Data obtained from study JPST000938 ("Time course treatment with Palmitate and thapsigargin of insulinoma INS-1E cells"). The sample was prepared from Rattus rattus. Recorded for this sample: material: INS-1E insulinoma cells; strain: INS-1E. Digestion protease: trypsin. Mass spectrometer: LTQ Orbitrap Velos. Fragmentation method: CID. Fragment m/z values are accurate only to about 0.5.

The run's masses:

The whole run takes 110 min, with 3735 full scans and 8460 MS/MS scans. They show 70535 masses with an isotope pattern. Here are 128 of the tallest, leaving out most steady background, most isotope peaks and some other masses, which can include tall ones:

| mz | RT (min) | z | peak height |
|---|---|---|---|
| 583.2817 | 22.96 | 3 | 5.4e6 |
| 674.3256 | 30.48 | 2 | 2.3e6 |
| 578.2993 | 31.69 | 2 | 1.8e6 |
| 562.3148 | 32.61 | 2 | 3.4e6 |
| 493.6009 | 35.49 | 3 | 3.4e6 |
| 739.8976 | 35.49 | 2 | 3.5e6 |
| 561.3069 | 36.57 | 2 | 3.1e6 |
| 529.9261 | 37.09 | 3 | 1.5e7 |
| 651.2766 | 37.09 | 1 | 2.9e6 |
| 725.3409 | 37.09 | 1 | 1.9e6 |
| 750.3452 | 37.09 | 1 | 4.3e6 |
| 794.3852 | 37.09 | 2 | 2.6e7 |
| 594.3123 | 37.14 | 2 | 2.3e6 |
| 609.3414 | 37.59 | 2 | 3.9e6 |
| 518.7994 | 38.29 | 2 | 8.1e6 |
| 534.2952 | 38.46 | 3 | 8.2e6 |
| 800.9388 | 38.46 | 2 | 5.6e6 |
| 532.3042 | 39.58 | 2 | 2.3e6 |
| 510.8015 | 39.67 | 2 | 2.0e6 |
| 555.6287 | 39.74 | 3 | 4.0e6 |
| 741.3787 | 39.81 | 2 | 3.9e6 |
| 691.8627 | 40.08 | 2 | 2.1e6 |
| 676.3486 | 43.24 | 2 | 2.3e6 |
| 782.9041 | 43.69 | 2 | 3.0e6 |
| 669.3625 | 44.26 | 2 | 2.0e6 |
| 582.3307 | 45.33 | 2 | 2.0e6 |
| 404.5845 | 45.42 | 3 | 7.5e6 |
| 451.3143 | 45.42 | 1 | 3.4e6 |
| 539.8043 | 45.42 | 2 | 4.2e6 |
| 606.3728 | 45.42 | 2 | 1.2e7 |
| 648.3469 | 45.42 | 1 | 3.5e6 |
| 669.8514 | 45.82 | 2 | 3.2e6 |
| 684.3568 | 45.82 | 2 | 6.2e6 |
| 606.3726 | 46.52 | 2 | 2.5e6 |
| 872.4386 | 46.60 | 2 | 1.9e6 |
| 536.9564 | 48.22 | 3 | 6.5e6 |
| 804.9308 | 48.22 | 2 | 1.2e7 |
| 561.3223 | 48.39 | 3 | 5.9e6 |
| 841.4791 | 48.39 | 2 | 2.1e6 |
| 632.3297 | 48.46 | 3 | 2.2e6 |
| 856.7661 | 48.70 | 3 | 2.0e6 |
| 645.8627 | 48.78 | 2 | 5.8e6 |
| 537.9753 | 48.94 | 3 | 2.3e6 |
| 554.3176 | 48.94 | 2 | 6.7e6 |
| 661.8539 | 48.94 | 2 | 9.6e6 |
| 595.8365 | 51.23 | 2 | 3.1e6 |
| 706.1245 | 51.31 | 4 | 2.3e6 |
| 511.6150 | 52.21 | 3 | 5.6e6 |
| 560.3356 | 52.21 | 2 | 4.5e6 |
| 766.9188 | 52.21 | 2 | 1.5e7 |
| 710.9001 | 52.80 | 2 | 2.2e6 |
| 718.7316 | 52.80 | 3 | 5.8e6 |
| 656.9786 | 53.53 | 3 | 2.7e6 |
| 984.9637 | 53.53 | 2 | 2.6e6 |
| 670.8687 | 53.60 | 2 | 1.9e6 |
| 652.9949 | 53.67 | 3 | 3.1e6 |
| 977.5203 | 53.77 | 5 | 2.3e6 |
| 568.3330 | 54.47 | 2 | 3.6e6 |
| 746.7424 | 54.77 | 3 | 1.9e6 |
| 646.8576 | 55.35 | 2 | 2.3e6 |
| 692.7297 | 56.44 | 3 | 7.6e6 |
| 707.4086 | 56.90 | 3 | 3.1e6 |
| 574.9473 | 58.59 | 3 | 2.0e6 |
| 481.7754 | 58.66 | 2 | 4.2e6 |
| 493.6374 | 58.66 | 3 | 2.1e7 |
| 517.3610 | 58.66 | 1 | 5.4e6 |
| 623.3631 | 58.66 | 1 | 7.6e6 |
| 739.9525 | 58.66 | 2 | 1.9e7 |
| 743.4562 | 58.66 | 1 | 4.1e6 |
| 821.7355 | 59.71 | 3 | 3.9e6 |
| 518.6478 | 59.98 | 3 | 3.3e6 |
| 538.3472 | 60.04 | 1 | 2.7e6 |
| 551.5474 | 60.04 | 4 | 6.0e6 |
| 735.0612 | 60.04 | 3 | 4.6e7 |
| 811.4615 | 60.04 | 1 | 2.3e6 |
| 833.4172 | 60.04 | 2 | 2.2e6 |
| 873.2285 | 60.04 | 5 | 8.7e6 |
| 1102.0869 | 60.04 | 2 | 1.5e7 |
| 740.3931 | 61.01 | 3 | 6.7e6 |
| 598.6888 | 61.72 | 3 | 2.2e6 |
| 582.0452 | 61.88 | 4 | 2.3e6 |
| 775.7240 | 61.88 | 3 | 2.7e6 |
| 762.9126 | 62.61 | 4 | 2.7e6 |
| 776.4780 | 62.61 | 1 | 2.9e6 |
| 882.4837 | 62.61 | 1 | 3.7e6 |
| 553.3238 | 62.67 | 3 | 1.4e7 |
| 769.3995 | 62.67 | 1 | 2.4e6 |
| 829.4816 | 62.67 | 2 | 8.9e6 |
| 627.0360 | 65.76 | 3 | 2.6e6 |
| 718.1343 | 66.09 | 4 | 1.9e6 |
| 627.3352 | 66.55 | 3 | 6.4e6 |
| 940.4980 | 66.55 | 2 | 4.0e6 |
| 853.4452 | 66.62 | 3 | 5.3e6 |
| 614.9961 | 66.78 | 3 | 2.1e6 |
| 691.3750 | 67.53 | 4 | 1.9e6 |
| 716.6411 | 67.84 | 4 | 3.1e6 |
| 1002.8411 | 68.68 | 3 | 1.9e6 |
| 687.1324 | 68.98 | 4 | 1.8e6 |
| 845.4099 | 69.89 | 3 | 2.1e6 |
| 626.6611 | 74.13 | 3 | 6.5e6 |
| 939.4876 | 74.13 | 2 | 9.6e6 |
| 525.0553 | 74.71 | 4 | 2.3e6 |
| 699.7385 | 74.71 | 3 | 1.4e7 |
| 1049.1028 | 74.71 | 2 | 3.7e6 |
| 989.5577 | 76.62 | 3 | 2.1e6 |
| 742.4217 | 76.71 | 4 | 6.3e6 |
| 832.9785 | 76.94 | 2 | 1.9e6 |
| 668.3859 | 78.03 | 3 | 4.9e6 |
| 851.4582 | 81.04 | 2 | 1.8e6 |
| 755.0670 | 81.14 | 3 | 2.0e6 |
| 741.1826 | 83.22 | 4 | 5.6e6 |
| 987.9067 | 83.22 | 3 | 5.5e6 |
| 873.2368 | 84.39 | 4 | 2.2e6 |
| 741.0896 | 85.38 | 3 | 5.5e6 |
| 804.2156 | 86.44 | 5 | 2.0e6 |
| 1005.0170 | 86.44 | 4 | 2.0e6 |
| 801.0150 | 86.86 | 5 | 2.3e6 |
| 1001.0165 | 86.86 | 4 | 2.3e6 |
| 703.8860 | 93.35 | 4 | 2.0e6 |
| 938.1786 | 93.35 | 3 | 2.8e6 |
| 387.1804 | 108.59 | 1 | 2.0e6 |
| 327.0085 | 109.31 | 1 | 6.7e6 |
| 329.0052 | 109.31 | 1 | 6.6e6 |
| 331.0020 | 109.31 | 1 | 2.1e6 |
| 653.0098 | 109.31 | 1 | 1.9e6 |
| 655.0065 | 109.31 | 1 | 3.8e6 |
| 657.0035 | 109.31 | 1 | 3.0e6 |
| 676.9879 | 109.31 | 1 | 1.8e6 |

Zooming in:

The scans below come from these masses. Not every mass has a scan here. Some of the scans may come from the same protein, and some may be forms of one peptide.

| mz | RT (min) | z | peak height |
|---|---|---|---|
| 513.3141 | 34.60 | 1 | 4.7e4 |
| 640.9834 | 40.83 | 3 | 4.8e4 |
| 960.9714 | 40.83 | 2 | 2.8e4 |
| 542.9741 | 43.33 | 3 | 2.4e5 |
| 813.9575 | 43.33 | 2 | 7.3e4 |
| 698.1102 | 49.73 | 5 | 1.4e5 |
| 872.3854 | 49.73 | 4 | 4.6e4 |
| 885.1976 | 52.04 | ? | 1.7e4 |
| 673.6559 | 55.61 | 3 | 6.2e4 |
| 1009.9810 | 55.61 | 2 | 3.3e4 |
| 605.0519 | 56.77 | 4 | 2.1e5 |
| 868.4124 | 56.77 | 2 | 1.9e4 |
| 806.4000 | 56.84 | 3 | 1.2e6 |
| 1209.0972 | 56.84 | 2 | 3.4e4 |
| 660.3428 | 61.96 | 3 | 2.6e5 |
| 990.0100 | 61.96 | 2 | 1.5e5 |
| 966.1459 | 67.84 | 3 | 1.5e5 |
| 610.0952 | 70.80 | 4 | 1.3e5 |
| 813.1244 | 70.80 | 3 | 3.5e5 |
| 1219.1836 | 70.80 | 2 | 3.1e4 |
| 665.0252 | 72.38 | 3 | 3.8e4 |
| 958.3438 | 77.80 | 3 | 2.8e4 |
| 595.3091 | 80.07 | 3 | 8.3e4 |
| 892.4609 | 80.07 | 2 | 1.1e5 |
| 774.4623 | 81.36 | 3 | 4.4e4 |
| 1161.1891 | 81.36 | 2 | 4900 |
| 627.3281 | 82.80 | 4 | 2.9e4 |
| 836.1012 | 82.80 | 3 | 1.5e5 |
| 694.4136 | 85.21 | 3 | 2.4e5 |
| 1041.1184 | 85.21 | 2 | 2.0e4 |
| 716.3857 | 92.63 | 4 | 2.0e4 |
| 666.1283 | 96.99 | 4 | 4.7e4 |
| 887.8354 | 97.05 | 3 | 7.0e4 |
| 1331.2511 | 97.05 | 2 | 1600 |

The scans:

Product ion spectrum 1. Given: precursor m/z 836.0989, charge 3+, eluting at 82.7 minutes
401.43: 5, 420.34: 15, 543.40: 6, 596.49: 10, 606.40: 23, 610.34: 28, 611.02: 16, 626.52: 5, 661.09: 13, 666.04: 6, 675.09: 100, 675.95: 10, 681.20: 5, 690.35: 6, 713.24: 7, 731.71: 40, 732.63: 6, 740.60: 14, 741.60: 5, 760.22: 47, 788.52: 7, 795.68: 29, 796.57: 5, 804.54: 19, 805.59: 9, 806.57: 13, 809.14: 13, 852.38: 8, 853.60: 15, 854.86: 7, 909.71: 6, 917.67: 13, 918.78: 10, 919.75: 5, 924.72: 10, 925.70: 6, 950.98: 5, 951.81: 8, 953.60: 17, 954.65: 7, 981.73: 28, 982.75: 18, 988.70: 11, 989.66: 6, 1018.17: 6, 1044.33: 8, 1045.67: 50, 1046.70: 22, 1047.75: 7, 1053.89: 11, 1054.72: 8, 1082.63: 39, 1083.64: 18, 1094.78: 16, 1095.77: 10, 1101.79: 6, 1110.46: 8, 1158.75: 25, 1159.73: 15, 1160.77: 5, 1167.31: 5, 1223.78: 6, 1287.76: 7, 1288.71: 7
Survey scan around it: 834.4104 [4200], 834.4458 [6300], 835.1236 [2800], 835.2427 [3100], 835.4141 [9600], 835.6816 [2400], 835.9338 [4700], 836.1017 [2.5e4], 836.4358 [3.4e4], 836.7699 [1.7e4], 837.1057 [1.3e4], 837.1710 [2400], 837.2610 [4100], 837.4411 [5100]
Assigned peaks: b9 2+ 675.09; y10 1045.67; b11 2+ 760.22; b10 2+ 731.71; b7 1082.63; b12 2+ 795.68; b8 2+ 610.34; y11 1158.75; b3 606.40; y10 isotope 1046.70; y7 804.54; b7 isotope 1083.64; b6 953.60; y11 isotope 1159.73; b1 420.34; y8 917.67; b5 806.57; b17 2+ 1053.89; y9 988.70; y8 isotope 918.78; y7 isotope 805.59; y19 2+ 1044.33; b18 2+ 1110.46; b13 2+ 852.38; b6 isotope 954.65; y12 isotope 1288.71; y12 1287.76; y13 2+ 713.24; b5-H2O 788.52; y5 543.40; y9 isotope 989.66; b16 2+ 1018.17; y3 401.43
Call: [+304.2054]-DADSLFEHELGALNM[+15.9949]AALLR
Confidence in the match: near certain, 99%

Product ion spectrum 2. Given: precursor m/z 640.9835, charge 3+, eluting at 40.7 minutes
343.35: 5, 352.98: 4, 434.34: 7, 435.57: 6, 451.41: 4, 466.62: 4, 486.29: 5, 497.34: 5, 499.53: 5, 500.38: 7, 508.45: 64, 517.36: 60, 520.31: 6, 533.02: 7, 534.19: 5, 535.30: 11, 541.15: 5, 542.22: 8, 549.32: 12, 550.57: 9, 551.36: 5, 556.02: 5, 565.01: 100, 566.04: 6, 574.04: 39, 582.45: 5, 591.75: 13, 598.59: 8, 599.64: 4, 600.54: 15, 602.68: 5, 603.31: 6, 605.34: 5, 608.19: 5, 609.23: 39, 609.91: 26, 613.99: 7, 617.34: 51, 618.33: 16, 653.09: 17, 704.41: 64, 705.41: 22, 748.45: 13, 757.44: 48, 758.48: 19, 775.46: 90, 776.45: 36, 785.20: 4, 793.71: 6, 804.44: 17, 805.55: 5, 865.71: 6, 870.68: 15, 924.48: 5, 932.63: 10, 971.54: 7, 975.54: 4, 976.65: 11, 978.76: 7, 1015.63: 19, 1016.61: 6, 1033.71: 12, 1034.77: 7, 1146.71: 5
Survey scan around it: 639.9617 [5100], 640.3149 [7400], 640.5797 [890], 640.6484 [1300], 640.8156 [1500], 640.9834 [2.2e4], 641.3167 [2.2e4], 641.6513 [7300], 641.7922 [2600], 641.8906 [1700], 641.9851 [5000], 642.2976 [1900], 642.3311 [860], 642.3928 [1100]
Assigned peaks: b8-H2O 2+ 565.01; y7 775.46; y6 704.41; b7-H2O 2+ 508.45; b7 2+ 517.36; y5 617.34; b8 2+ 574.04; b9 2+ 609.23; y7 isotope 776.45; y6 isotope 705.41; b7-H2O 1015.63; b5 804.44; b10 2+ 653.09; b9-H2O 2+ 600.54; b7 1033.71; b2 549.32; b6 932.63; y10-H2O 2+ 550.57; y9-H2O 971.54; b7 isotope 1034.77; b1 434.34; b7-H2O isotope 1016.61; y4 520.31; b8 1146.71; b5 isotope 805.55
Call: [+304.2054]-EDSPAQTLASPNAC[+57.0215]R
Confidence in the match: near certain, 99%

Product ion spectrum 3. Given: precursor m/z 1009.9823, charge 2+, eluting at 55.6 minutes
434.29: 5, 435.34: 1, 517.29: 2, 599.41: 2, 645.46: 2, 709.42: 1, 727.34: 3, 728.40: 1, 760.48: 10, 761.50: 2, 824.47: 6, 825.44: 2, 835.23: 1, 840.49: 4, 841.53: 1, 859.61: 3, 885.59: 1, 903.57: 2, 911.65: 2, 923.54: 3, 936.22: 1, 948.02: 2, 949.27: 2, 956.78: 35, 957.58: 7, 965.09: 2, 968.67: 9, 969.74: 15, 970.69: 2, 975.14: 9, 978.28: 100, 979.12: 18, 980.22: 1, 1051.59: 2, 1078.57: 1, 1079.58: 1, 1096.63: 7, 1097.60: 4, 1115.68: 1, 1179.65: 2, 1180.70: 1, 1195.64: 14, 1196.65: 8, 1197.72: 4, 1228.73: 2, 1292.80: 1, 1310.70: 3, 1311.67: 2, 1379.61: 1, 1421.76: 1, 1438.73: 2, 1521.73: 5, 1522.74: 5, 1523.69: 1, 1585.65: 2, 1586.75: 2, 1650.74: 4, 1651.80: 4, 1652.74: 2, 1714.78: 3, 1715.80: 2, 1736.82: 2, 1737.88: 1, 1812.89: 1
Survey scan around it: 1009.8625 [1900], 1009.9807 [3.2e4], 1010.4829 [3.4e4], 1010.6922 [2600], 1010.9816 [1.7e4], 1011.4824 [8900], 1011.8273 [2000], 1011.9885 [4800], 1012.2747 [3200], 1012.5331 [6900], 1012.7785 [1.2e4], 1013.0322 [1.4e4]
Assigned peaks: y10 1195.64; y8 968.67; y10 isotope 1196.65; y9 1096.63; b4 824.47; b1 434.29; y6 840.49; y9 isotope 1097.60; y5 727.34; b5 923.54; y11 1310.70; b8 1179.65; y12 1438.73; y4 599.41; b6 1051.59; y11 isotope 1311.67; b4 isotope 825.44; b1 isotope 435.34; b8 isotope 1180.70; y5 isotope 728.40; y6 isotope 841.53
Call: [+304.2054]-EM[+15.9949]QDVQGALQC[+57.0215]YTR
Confidence in the match: near certain, 99%

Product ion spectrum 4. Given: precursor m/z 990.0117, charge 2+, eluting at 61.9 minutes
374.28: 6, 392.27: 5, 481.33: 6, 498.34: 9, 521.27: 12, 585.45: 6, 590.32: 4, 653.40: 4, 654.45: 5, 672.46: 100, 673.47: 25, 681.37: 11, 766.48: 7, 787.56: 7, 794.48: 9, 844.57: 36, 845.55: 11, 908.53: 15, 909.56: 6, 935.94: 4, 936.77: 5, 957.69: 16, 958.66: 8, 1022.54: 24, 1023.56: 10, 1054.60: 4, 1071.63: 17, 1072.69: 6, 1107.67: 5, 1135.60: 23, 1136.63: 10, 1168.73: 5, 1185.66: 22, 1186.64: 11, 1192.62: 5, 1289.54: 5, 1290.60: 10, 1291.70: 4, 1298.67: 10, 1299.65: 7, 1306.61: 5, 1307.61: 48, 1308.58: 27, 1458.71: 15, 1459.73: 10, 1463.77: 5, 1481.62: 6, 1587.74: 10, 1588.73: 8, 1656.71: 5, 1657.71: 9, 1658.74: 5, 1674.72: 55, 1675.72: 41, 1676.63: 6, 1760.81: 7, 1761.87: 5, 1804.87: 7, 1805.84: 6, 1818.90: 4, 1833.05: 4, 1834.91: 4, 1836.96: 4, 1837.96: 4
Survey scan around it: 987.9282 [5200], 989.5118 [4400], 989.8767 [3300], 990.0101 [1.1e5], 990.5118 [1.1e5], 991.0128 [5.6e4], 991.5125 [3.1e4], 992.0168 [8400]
Assigned peaks: y6 672.46; b9 1307.61; y8 844.57; b9 isotope 1308.58; y6 isotope 673.47; b6 1022.54; b7 1135.60; y11 1185.66; y10 1071.63; y9 957.69; y13 1458.71; b5 908.53; b2 521.27; y11 isotope 1186.64; y8 isotope 845.55; b3 681.37; y12 1298.67; y14 1587.74; b7 isotope 1136.63; b6 isotope 1023.56; y13 isotope 1459.73; b9-NH3 1290.60; y4 498.34; b4 794.48; y9 isotope 958.66; y14 isotope 1588.73; b14 1804.87; a4 766.48; y7 787.56; y12 isotope 1299.65; y4-NH3 481.33; b11 1481.62; b5 isotope 909.56; b14 isotope 1805.84; y5 585.45; y10 isotope 1072.69; b8 1192.62; b1 392.27; y11-NH3 1168.73; a7 1107.67; b11-H2O 1463.77; b9-H2O 1289.54; y6-H2O 654.45; y10-NH3 1054.60; a3 653.40; b9-NH3 isotope 1291.70
Call: [+304.2054]-SEC[+57.0215]LNNIGDSSPLIR
Confidence in the match: near certain, 99%

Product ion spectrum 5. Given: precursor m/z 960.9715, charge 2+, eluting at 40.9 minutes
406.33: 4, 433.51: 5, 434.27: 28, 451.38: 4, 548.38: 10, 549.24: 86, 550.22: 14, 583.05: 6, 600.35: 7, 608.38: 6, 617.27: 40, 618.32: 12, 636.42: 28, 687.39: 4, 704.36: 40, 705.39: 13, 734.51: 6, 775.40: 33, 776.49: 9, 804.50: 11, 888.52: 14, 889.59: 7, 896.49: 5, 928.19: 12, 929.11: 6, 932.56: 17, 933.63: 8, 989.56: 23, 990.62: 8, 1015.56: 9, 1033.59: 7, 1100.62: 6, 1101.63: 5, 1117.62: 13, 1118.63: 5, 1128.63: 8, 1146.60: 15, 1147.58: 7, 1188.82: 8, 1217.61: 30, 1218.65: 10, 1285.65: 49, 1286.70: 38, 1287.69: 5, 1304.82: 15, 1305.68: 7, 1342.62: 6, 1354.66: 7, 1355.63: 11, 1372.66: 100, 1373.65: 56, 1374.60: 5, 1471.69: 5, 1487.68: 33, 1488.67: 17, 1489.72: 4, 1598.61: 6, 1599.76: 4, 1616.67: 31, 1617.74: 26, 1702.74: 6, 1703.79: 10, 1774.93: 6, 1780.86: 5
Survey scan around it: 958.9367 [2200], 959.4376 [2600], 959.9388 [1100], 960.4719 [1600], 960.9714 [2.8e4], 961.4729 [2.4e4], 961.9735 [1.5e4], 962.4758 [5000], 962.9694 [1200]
The same neutral mass as scan 2, in a different charge state and at about the same time. Shared peaks include scan 2's b2, b5, b6, b7, b8, y5, y6 and y7.
Assigned peaks: y13 1372.66; b2 549.24; y13 isotope 1373.65; y12 1285.65; y6 704.36; y5 617.27; y12 isotope 1286.70; y7 775.40; y14 1487.68; b9 1217.61; b1 434.27; b3 636.42; y9 989.56; b6 932.56; y14 isotope 1488.67; b8 1146.60; b10 1304.82; y8 888.52; b2 isotope 550.22; y10 1117.62; y13-NH3 1355.63; b5 804.50; b9 isotope 1218.65; y7 isotope 776.49; b7-H2O 1015.56; y9 isotope 990.62; b8-H2O 1128.63; b6 isotope 933.63; b8 isotope 1147.58; y5-NH3 600.35; b7 1033.59; y8 isotope 889.59; b10 isotope 1305.68; y13-H2O 1354.66; y10-NH3 1100.62; a3 608.38; y10-NH3 isotope 1101.63
Call: [+304.2054]-EDSPAQTLASPNAC[+57.0215]R
Confidence in the match: near certain, 99%

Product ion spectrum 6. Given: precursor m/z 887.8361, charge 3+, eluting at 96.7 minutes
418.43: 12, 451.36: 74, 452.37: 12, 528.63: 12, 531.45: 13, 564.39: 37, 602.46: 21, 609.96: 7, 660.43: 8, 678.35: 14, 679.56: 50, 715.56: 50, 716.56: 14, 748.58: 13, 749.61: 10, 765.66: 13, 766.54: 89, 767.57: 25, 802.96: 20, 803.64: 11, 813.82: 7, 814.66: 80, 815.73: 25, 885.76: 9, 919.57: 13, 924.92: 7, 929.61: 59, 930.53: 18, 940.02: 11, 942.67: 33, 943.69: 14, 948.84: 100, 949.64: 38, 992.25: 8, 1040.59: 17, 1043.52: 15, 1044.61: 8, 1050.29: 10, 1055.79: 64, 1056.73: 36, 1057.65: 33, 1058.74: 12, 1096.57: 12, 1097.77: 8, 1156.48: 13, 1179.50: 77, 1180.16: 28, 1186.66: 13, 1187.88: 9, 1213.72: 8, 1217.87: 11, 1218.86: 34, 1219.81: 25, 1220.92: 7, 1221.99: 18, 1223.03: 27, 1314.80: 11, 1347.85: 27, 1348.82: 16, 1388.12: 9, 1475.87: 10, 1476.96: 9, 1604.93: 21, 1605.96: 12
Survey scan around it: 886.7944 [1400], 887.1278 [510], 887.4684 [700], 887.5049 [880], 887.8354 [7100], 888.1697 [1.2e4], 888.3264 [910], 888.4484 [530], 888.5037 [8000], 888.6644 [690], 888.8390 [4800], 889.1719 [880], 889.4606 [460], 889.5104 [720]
Assigned peaks: b14 2+ 948.84; y4 766.54; b5 814.66; y1 451.36; b8 1055.79; y5 929.61; b4 715.56; y3 679.56; y2 564.39; b8 isotope 1056.73; b9 1218.86; y6 1057.65; b7 942.67; b10 1347.85; b9 isotope 1219.81; y4 isotope 767.57; b5 isotope 815.73; b3 602.46; b12 1604.93; b12 2+ 802.96; y5 isotope 930.53; y6-NH3 or b16-H2O 2+ 1040.59; b10 isotope 1348.82; b7 isotope 943.69; b4 isotope 716.56; y7 1186.66; b2 531.45; y4-H2O 748.58; b12 isotope 1605.96; y1 isotope 452.37; b1 418.43; y6 isotope 1058.74; y8 1314.80; b11 1475.87; b6 885.76; b11 isotope 1476.96; b15 2+ 992.25; y13 2+ 924.92; b9 2+ 609.96
Call: [+304.2054]-LLAIVAGLYEQEQYSDLK[+304.2054]
Confidence in the match: near certain, 99%

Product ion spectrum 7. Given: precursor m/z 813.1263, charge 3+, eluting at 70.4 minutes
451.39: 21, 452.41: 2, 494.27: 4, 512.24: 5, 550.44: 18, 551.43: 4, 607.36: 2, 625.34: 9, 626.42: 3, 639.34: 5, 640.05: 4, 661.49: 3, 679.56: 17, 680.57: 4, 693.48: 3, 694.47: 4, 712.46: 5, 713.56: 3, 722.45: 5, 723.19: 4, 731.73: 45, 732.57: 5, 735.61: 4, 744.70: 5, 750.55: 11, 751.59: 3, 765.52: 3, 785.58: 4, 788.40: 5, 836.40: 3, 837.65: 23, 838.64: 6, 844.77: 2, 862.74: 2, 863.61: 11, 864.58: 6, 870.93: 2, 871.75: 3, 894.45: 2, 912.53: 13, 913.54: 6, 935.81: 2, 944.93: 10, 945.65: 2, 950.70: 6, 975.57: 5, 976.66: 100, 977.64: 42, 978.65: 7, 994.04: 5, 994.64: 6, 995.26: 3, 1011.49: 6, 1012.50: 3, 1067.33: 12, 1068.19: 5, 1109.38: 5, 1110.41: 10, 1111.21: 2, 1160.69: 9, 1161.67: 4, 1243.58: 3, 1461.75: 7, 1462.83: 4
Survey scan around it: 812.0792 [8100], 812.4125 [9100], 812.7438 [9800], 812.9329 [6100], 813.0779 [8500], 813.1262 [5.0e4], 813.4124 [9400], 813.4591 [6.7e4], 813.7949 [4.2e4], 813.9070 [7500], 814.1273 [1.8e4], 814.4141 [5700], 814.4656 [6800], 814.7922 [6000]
Assigned peaks: b7 976.66; y11 2+ 731.73; b7 isotope 977.64; y5 837.65; y1 451.39; y2 550.44; y3 679.56; b6 863.61; y4 750.55; b16 2+ 944.93; b9 1160.69; y6 950.70; y5 isotope 838.64; b6 isotope 864.58; y3 isotope 680.57; b9 isotope 1161.67; y2 isotope 551.43; y4 isotope 751.59; y3-H2O 661.49; b4 693.48; y1 isotope 452.41
Call: [+304.2054]-AETSLGIPSPTEISAEVK[+304.2054]
Confidence in the match: near certain, 99%

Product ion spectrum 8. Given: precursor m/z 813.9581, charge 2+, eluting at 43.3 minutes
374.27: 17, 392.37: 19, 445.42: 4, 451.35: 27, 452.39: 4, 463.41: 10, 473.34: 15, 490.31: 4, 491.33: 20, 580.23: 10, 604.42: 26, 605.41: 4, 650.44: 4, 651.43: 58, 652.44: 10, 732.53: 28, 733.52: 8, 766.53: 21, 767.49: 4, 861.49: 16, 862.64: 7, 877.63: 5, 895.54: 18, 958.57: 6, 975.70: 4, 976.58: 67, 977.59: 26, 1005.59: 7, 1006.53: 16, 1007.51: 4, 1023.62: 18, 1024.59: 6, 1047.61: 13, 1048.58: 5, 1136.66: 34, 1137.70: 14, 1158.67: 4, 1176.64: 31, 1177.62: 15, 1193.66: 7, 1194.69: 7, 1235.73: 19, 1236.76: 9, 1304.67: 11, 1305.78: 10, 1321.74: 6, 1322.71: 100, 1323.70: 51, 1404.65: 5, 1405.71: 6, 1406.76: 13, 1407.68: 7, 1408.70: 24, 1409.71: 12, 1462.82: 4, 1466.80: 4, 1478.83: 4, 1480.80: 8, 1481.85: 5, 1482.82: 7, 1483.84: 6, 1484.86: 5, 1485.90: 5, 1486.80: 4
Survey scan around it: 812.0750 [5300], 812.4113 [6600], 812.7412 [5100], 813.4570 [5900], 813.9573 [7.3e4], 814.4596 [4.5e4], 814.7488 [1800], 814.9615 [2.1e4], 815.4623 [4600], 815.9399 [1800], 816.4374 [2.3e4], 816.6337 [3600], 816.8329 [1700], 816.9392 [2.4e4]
Assigned peaks: b6 976.58; y3 651.43; y7 1136.66; b8 1176.64; b4 732.53; y1 451.35; b6 isotope 977.59; b3 604.42; y4 766.53; b2 491.33; y8 1235.73; b1 392.37; y5 895.54; y6 1023.62; b5 861.49; y6-NH3 1006.53; b8 isotope 1177.62; b2-H2O 473.34; y7 isotope 1137.70; b7 1047.61; y3 isotope 652.44; a2 463.41; y8 isotope 1236.76; b4 isotope 733.52; y6-H2O 1005.59; b5 isotope 862.64; y6 isotope 1024.59; b6-H2O 958.57; y5-H2O 877.63; b7 isotope 1048.58; y4 isotope 767.49; y1 isotope 452.39; b3 isotope 605.41; y6-NH3 isotope 1007.51; b8-H2O 1158.67
Call: [+304.2054]-SVLQEDAEK[+304.2054]
Confidence in the match: near certain, 99%

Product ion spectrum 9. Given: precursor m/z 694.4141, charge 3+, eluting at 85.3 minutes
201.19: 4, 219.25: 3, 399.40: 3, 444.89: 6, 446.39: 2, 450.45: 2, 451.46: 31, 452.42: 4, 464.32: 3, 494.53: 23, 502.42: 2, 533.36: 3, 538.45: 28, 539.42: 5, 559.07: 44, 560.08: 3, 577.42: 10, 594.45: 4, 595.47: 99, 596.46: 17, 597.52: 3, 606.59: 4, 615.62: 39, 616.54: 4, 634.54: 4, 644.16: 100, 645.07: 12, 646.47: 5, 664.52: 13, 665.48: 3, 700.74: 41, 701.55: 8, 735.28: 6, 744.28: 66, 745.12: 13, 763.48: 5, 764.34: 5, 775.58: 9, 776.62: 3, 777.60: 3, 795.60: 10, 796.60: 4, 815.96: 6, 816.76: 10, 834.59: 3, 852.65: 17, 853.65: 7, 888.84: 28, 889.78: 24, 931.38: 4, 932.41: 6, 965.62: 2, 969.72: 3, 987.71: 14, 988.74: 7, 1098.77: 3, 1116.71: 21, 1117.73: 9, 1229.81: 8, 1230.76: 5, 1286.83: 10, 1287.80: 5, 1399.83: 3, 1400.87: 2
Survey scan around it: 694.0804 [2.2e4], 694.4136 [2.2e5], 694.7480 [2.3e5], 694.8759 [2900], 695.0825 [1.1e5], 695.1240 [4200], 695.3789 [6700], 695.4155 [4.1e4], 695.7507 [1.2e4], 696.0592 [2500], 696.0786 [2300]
Assigned peaks: b9 2+ 644.16; y3 595.47; b11 2+ 744.28; b7 2+ 559.07; b10 2+ 700.74; b8 2+ 615.62; y1 451.46; y2 538.45; b6 2+ 494.53; b7 1116.71; y6 852.65; y3 isotope 596.46; b6 987.71; y4-H2O 664.52; y5 795.60; y3-H2O 577.42; b9 1286.83; b4 775.58; b7 isotope 1117.73; b8 1229.81; b6 isotope 988.74; y6 isotope 853.65; b3 646.47; b8 isotope 1230.76; y2 isotope 539.42; b9 isotope 1287.80; y5 isotope 796.60; b8-H2O 2+ 606.59; y1 isotope 452.42; b10 1399.83; y6-H2O 834.59; b7-H2O 1098.77; b2 533.36; y5-H2O 777.60; b6-H2O 969.72; b4 isotope 776.62; y7 965.62; b10 isotope 1400.87
Call: [+304.2054]-EVLEIVELGISGSK[+304.2054]
Confidence in the match: near certain, 99%

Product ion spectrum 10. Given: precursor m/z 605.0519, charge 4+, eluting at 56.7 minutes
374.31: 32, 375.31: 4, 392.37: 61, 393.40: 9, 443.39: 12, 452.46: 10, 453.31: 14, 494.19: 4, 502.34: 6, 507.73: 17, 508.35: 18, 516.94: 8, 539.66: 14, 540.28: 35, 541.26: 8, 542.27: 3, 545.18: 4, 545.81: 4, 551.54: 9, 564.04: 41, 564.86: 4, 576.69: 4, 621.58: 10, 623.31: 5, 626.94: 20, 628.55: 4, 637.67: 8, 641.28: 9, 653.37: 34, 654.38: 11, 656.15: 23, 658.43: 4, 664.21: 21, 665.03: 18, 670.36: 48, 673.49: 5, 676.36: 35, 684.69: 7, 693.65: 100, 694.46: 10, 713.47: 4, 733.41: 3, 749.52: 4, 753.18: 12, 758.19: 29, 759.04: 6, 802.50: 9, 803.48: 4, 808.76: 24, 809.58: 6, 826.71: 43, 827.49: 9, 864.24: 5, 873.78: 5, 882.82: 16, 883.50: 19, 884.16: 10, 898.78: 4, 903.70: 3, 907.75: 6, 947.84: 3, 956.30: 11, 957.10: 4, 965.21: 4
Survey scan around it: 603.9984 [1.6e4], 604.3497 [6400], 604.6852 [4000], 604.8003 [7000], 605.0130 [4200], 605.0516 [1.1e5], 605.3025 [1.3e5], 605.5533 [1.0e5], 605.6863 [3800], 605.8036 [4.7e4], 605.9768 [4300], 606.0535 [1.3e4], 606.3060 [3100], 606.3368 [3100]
Assigned peaks: y12 2+ 693.65; b1 392.37; b13 2+ 826.71; y9 2+ 564.04; y4 540.28; y18 3+ 676.36; y5 653.37; y13 2+ 758.19; y14 2+ 808.76; y14 3+ 539.66; y3 453.31; b12 2+ 753.18; y5 isotope 654.38; y10 2+ 621.58; b1 isotope 393.40; b5 802.50; y4 isotope 541.26; b4 673.49; b5 isotope 803.48; y17 2+ 965.21; b6 903.70
Call: [+304.2054]-SPPSETEGSDGRFLISYDR
Confidence in the match: near certain, 99%

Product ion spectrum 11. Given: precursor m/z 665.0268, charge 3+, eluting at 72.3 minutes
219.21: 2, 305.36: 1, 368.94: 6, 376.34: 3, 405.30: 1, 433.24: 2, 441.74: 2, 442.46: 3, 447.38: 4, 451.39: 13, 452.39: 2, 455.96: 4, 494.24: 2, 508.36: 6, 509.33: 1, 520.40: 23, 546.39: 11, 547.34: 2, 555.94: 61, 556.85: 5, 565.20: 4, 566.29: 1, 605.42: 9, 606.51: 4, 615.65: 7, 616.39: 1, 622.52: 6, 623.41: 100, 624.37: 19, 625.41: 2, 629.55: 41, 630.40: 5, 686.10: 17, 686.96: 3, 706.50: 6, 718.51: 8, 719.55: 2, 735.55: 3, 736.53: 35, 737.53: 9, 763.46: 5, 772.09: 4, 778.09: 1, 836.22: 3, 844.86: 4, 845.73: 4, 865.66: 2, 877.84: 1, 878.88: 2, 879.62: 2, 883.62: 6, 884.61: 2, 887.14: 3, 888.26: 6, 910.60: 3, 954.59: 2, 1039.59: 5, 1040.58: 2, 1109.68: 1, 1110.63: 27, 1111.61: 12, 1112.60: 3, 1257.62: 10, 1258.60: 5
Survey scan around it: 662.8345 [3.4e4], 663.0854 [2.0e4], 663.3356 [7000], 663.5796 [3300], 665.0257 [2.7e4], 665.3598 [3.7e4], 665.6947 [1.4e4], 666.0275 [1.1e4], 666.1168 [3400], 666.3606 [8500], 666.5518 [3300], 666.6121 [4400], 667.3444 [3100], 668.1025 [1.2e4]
Assigned peaks: y3 623.41; b8 2+ 555.94; b9 2+ 629.55; y4 736.53; b8 1110.63; b7 2+ 520.40; y3 isotope 624.37; b10 2+ 686.10; y1 451.39; b8 isotope 1111.61; b3 546.39; b9 1257.62; y4 isotope 737.53; y3-H2O 605.42; y4-H2O 718.51; y4 2+ 368.94; y2 508.36; b4 706.50; y5 883.62; b5 763.46; b7 1039.59; b9 isotope 1258.60; b6 2+ 455.96; b12 2+ 772.09; y3-H2O isotope 606.51; b2 447.38; b1 376.34; b6 910.60; y5 2+ 442.46; b3 isotope 547.34; y5 isotope 884.61; y5-H2O 865.66; y1 isotope 452.39; y6 954.59; b7 isotope 1040.58; y2 isotope 509.33
Call: [+304.2054]-AAVC[+57.0215]GFEAFIN[+0.9840]GK[+304.2054]
Confidence in the match: very likely, 95%

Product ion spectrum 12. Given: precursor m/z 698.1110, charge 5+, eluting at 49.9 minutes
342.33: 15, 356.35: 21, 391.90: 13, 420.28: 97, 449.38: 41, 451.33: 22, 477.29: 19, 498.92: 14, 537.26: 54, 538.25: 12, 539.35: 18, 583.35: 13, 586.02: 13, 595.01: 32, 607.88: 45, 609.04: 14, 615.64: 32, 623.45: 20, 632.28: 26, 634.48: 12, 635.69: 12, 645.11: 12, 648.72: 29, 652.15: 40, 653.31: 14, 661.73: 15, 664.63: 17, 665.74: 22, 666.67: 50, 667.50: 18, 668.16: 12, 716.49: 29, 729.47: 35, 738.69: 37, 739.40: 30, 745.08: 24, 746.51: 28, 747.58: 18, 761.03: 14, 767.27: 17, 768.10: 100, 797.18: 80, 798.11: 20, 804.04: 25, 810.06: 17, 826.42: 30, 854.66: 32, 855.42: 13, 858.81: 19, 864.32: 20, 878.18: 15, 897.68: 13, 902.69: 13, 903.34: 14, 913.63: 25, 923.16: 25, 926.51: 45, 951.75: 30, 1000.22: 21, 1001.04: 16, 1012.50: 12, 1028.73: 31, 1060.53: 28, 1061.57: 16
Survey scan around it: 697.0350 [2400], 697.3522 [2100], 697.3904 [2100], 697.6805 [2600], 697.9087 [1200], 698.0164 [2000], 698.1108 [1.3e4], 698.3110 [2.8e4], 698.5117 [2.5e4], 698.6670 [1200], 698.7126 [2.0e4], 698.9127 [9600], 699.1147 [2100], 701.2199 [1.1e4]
Assigned peaks: b1 420.28; y14 2+ 797.18; y4 537.26; a2 or b6 2+ 449.38; b10 2+ or y5 652.15; y15 2+ 854.66; b8 2+ 595.01; y16 3+ 615.64; y19 2+ 1028.73; y7 826.42; y6 739.40; y17 2+ 951.75; b11 2+ 716.49; y9 or b7 1060.53; y16 2+ 923.16; b12 2+ 745.08; y18 2+ 1000.22; b4 2+ 356.35; b9 2+ 623.45; b2 477.29; y23 3+ or b21 3+ 810.06; b5 2+ 391.90; y4 isotope 538.25; b17-H2O 2+ 1012.50
Call: [+304.2054]-DGPHADYQGGEGPGHDFRGGDFSSSDFQSR
Confidence in the match: near certain, 99%

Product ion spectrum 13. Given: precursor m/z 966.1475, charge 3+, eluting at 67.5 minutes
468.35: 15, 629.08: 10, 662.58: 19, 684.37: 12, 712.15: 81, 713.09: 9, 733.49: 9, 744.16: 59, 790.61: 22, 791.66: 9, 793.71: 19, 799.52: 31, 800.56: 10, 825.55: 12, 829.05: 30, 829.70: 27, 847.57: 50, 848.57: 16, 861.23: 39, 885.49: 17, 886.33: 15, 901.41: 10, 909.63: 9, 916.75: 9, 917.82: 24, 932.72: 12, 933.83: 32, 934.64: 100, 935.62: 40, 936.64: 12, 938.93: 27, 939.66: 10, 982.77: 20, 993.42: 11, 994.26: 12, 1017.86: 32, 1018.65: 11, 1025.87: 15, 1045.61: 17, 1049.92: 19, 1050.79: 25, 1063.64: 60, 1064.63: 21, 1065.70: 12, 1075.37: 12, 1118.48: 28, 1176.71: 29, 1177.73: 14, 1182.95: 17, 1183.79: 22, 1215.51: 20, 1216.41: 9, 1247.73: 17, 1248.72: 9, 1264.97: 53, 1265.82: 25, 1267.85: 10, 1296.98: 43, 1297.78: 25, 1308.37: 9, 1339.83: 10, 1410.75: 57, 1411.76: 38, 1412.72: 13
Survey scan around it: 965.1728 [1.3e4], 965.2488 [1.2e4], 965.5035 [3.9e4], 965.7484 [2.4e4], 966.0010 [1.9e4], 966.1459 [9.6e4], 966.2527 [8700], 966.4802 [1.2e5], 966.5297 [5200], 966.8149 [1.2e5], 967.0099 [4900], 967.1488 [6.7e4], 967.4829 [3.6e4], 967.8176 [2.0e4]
Assigned peaks: y10 934.64; y11 1063.64; b10 2+ 744.16; y14 1410.75; y9 847.57; y10 isotope 935.62; b12 2+ 861.23; y14 isotope 1411.76; b4 799.52; y12 1176.71; b18 2+ 1118.48; b13 2+ 917.82; y8 790.61; y11 isotope 1064.63; y23 2+ 1215.51; y6 662.58; y20 2+ 1049.92; y13 1247.73; y9 isotope 848.57; b1 468.35; b15 2+ 1025.87; y12 isotope 1177.73; b11 2+ 825.55; b3 684.37; b4 isotope 800.56; b21 2+ 1267.85; y8 isotope 791.66; y7 733.49; y13 isotope 1248.72
Call: [+304.2054]-YSEDRIGM[+15.9949]VDYALESGGASVISTR
Confidence in the match: near certain, 99%

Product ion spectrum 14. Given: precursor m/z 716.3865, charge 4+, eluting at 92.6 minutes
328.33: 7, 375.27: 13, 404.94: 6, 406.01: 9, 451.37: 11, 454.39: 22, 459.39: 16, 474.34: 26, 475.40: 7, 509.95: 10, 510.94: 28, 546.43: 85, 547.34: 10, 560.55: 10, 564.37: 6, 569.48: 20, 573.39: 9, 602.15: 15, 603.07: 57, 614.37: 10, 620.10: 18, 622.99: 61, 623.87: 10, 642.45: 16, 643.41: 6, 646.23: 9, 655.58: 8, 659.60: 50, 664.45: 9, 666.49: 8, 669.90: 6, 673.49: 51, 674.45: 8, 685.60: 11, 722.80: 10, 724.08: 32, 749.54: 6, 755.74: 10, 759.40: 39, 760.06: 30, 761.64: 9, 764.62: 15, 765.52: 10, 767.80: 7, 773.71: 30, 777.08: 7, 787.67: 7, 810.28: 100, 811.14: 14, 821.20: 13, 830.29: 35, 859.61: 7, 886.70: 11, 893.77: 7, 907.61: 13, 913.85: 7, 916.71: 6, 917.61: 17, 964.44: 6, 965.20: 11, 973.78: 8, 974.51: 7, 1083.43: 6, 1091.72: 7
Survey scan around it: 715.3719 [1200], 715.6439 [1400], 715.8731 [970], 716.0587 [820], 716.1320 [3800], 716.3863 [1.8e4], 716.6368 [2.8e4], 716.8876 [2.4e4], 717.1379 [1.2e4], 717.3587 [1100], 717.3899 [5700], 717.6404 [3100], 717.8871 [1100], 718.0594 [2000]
Assigned peaks: b13 2+ 810.28; b8 2+ 546.43; y11 2+ 622.99; b9 2+ 603.07; y12 2+ 673.49; b10 2+ 659.60; b12 2+ 759.40; y15 2+ 830.29; b11 2+ 724.08; y14 2+ 773.71; y4 474.34; y8 917.61; y8 2+ 459.39; y3 375.27; b6 907.61; y16 2+ 886.70; y9 2+ 509.95; y5 573.39; b16 2+ 973.78; b8 1091.72; y4 isotope 475.40
Call: [+304.2054]-M[+15.9949]GVEAVLALLEATPETP[+15.9949]AC[+57.0215]VVSLR
Confidence in the match: toss-up, 40%

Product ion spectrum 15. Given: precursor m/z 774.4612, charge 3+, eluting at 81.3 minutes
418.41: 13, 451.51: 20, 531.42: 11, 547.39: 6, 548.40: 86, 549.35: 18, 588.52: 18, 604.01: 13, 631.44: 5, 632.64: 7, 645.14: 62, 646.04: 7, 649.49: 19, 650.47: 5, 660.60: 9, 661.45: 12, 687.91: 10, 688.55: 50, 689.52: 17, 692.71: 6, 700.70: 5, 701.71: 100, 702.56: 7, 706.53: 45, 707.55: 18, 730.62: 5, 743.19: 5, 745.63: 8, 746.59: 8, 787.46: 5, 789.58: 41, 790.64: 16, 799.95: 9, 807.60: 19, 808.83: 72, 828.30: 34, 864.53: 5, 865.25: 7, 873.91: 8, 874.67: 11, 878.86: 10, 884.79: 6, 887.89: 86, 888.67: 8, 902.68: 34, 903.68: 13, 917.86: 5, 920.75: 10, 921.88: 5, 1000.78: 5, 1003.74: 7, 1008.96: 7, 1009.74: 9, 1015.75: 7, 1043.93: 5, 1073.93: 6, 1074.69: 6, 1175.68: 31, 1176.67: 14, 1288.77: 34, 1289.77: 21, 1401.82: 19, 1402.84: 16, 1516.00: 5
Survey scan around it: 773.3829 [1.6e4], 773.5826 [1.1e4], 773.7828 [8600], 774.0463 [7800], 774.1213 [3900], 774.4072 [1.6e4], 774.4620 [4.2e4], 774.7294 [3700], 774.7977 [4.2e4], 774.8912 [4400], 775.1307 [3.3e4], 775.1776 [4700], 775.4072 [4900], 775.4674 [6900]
Assigned peaks: b10 2+ 701.71; b14 2+ 887.89; y2 548.40; b12 2+ 808.83; b9 2+ 645.14; y4 706.53; b9 1288.77; b13-H2O 2+ 828.30; b8 1175.68; b9 isotope 1289.77; y1 451.51; b10 1401.82; y5 807.60; y3 649.49; b8 2+ 588.52; y2 isotope 549.35; y4 isotope 707.55; b10 isotope 1402.84; b8 isotope 1176.67; b1 418.41; b5 874.67; b2 531.42; y6 920.75; b4 745.63; y7-H2O 1015.75; b6 1003.74; y6 isotope 921.88; y3 isotope 650.47
Call: [+304.2054]-IITLEEGDLILTGTPK[+304.2054]
Confidence in the match: near certain, 99%

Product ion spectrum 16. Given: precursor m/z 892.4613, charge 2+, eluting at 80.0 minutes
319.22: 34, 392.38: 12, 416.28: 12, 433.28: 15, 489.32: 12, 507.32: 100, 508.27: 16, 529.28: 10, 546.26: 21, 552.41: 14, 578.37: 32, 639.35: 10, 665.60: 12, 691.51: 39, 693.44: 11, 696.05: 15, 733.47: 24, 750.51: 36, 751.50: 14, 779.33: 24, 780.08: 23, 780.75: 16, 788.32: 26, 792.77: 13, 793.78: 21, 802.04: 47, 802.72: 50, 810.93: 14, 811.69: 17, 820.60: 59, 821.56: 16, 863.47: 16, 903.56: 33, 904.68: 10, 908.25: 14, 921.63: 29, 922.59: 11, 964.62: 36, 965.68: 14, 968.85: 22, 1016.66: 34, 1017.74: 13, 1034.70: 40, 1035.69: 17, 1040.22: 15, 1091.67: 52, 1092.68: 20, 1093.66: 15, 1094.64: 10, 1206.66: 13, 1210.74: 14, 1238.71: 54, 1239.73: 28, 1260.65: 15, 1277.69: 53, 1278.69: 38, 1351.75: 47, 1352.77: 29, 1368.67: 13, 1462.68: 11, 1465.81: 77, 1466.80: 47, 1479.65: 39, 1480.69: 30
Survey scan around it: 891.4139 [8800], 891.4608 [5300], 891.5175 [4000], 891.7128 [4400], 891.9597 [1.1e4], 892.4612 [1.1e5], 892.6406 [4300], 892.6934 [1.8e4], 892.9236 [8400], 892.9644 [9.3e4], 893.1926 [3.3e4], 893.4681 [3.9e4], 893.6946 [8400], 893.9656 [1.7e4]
Assigned peaks: b2 507.32; b11 1465.81; b5 820.60; b9 1238.71; y11 1277.69; b8 1091.67; b12 2+ 802.04; b10 1351.75; b11 isotope 1466.80; b7 1034.70; b4 691.51; y11 isotope 1278.69; y8 964.62; y6 750.51; b7-H2O 1016.66; y2 319.22; b6-H2O 903.56; b3 578.37; b6 921.63; b10 isotope 1352.77; b9 isotope 1239.73; y4 546.26; b8 isotope 1092.68; b7 isotope 1035.69; b5 isotope 821.56; y7 863.47; b2 isotope 508.27; y3 433.28; y6 isotope 751.50; y8 isotope 965.68; a9 1210.74; b7-H2O isotope 1017.74; y10 1206.66; b2-H2O 489.32; y3-NH3 416.28; b1 392.38; b6 isotope 922.59; y5 693.44; y4-NH3 529.28; y11 2+ 639.35; b6-H2O isotope 904.68
Call: [+304.2054]-SDALETLGFLNHY
Confidence in the match: near certain, 99%

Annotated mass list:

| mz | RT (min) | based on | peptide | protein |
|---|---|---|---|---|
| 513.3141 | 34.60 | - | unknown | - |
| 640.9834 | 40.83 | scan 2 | [+304.2054]-EDSPAQTLASPNAC[+57.0215]R | Tbc1d15 |
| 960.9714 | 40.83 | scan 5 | [+304.2054]-EDSPAQTLASPNAC[+57.0215]R | Tbc1d15 |
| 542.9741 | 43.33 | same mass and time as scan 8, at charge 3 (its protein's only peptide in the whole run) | [+304.2054]-SVLQEDAEK[+304.2054] | Rabep1 (rests on one peptide) |
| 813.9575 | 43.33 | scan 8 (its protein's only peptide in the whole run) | [+304.2054]-SVLQEDAEK[+304.2054] | Rabep1 (rests on one peptide) |
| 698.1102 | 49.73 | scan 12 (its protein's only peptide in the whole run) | [+304.2054]-DGPHADYQGGEGPGHDFRGGDFSSSDFQSR | Rbm6 (rests on one peptide) |
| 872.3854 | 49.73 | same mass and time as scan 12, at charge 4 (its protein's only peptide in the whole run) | [+304.2054]-DGPHADYQGGEGPGHDFRGGDFSSSDFQSR | Rbm6 (rests on one peptide) |
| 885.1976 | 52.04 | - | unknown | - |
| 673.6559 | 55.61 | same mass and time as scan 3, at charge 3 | [+304.2054]-EM[+15.9949]QDVQGALQC[+57.0215]YTR | Ogt |
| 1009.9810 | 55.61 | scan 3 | [+304.2054]-EM[+15.9949]QDVQGALQC[+57.0215]YTR | Ogt |
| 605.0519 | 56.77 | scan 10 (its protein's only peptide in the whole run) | [+304.2054]-SPPSETEGSDGRFLISYDR | Pip4k2c (rests on one peptide) |
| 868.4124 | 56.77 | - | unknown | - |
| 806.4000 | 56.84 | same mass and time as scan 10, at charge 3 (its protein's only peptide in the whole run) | [+304.2054]-SPPSETEGSDGRFLISYDR | Pip4k2c (rests on one peptide) |
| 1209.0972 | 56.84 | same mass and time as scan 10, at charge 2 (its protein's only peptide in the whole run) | [+304.2054]-SPPSETEGSDGRFLISYDR | Pip4k2c (rests on one peptide) |
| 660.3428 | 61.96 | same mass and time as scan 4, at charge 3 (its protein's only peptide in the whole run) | [+304.2054]-SEC[+57.0215]LNNIGDSSPLIR | Tnpo1 (rests on one peptide) |
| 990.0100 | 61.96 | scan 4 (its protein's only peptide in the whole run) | [+304.2054]-SEC[+57.0215]LNNIGDSSPLIR | Tnpo1 (rests on one peptide) |
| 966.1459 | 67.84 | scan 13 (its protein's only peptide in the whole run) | [+304.2054]-YSEDRIGM[+15.9949]VDYALESGGASVISTR | Sun2 (rests on one peptide) |
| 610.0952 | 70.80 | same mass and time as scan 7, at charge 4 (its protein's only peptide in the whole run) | [+304.2054]-AETSLGIPSPTEISAEVK[+304.2054] | Fam114a2 (rests on one peptide) |
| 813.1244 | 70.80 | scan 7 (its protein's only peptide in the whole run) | [+304.2054]-AETSLGIPSPTEISAEVK[+304.2054] | Fam114a2 (rests on one peptide) |
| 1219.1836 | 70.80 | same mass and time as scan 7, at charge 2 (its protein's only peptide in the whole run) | [+304.2054]-AETSLGIPSPTEISAEVK[+304.2054] | Fam114a2 (rests on one peptide) |
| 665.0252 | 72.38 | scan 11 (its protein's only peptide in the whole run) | [+304.2054]-AAVC[+57.0215]GFEAFIN[+0.9840]GK[+304.2054] | Parp4 (rests on one peptide) |
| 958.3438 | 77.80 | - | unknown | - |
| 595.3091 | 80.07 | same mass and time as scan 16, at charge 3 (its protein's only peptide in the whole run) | [+304.2054]-SDALETLGFLNHY | Hnrnpl (rests on one peptide) |
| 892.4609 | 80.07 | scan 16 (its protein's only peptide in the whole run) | [+304.2054]-SDALETLGFLNHY | Hnrnpl (rests on one peptide) |
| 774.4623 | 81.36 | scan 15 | [+304.2054]-IITLEEGDLILTGTPK[+304.2054] | Fahd1 |
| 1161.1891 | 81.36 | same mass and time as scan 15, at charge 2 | [+304.2054]-IITLEEGDLILTGTPK[+304.2054] | Fahd1 |
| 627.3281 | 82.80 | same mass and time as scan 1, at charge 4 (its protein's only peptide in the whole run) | [+304.2054]-DADSLFEHELGALNM[+15.9949]AALLR | Zc3h13 (rests on one peptide) |
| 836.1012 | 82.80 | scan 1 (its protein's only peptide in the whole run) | [+304.2054]-DADSLFEHELGALNM[+15.9949]AALLR | Zc3h13 (rests on one peptide) |
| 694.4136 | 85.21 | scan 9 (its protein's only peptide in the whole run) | [+304.2054]-EVLEIVELGISGSK[+304.2054] | Ralgapb (rests on one peptide) |
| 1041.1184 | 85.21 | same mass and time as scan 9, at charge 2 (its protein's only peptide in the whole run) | [+304.2054]-EVLEIVELGISGSK[+304.2054] | Ralgapb (rests on one peptide) |
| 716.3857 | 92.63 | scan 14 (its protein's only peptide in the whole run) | [+304.2054]-M[+15.9949]GVEAVLALLEATPETP[+15.9949]AC[+57.0215]VVSLR (only a guess) | Pfkp, if the peptide is right (rests on one peptide) |
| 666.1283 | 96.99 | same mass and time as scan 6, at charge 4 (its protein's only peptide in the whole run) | [+304.2054]-LLAIVAGLYEQEQYSDLK[+304.2054] | Ankfy1 (rests on one peptide) |
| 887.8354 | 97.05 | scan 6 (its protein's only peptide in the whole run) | [+304.2054]-LLAIVAGLYEQEQYSDLK[+304.2054] | Ankfy1 (rests on one peptide) |
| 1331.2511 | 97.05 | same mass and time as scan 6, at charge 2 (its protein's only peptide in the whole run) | [+304.2054]-LLAIVAGLYEQEQYSDLK[+304.2054] | Ankfy1 (rests on one peptide) |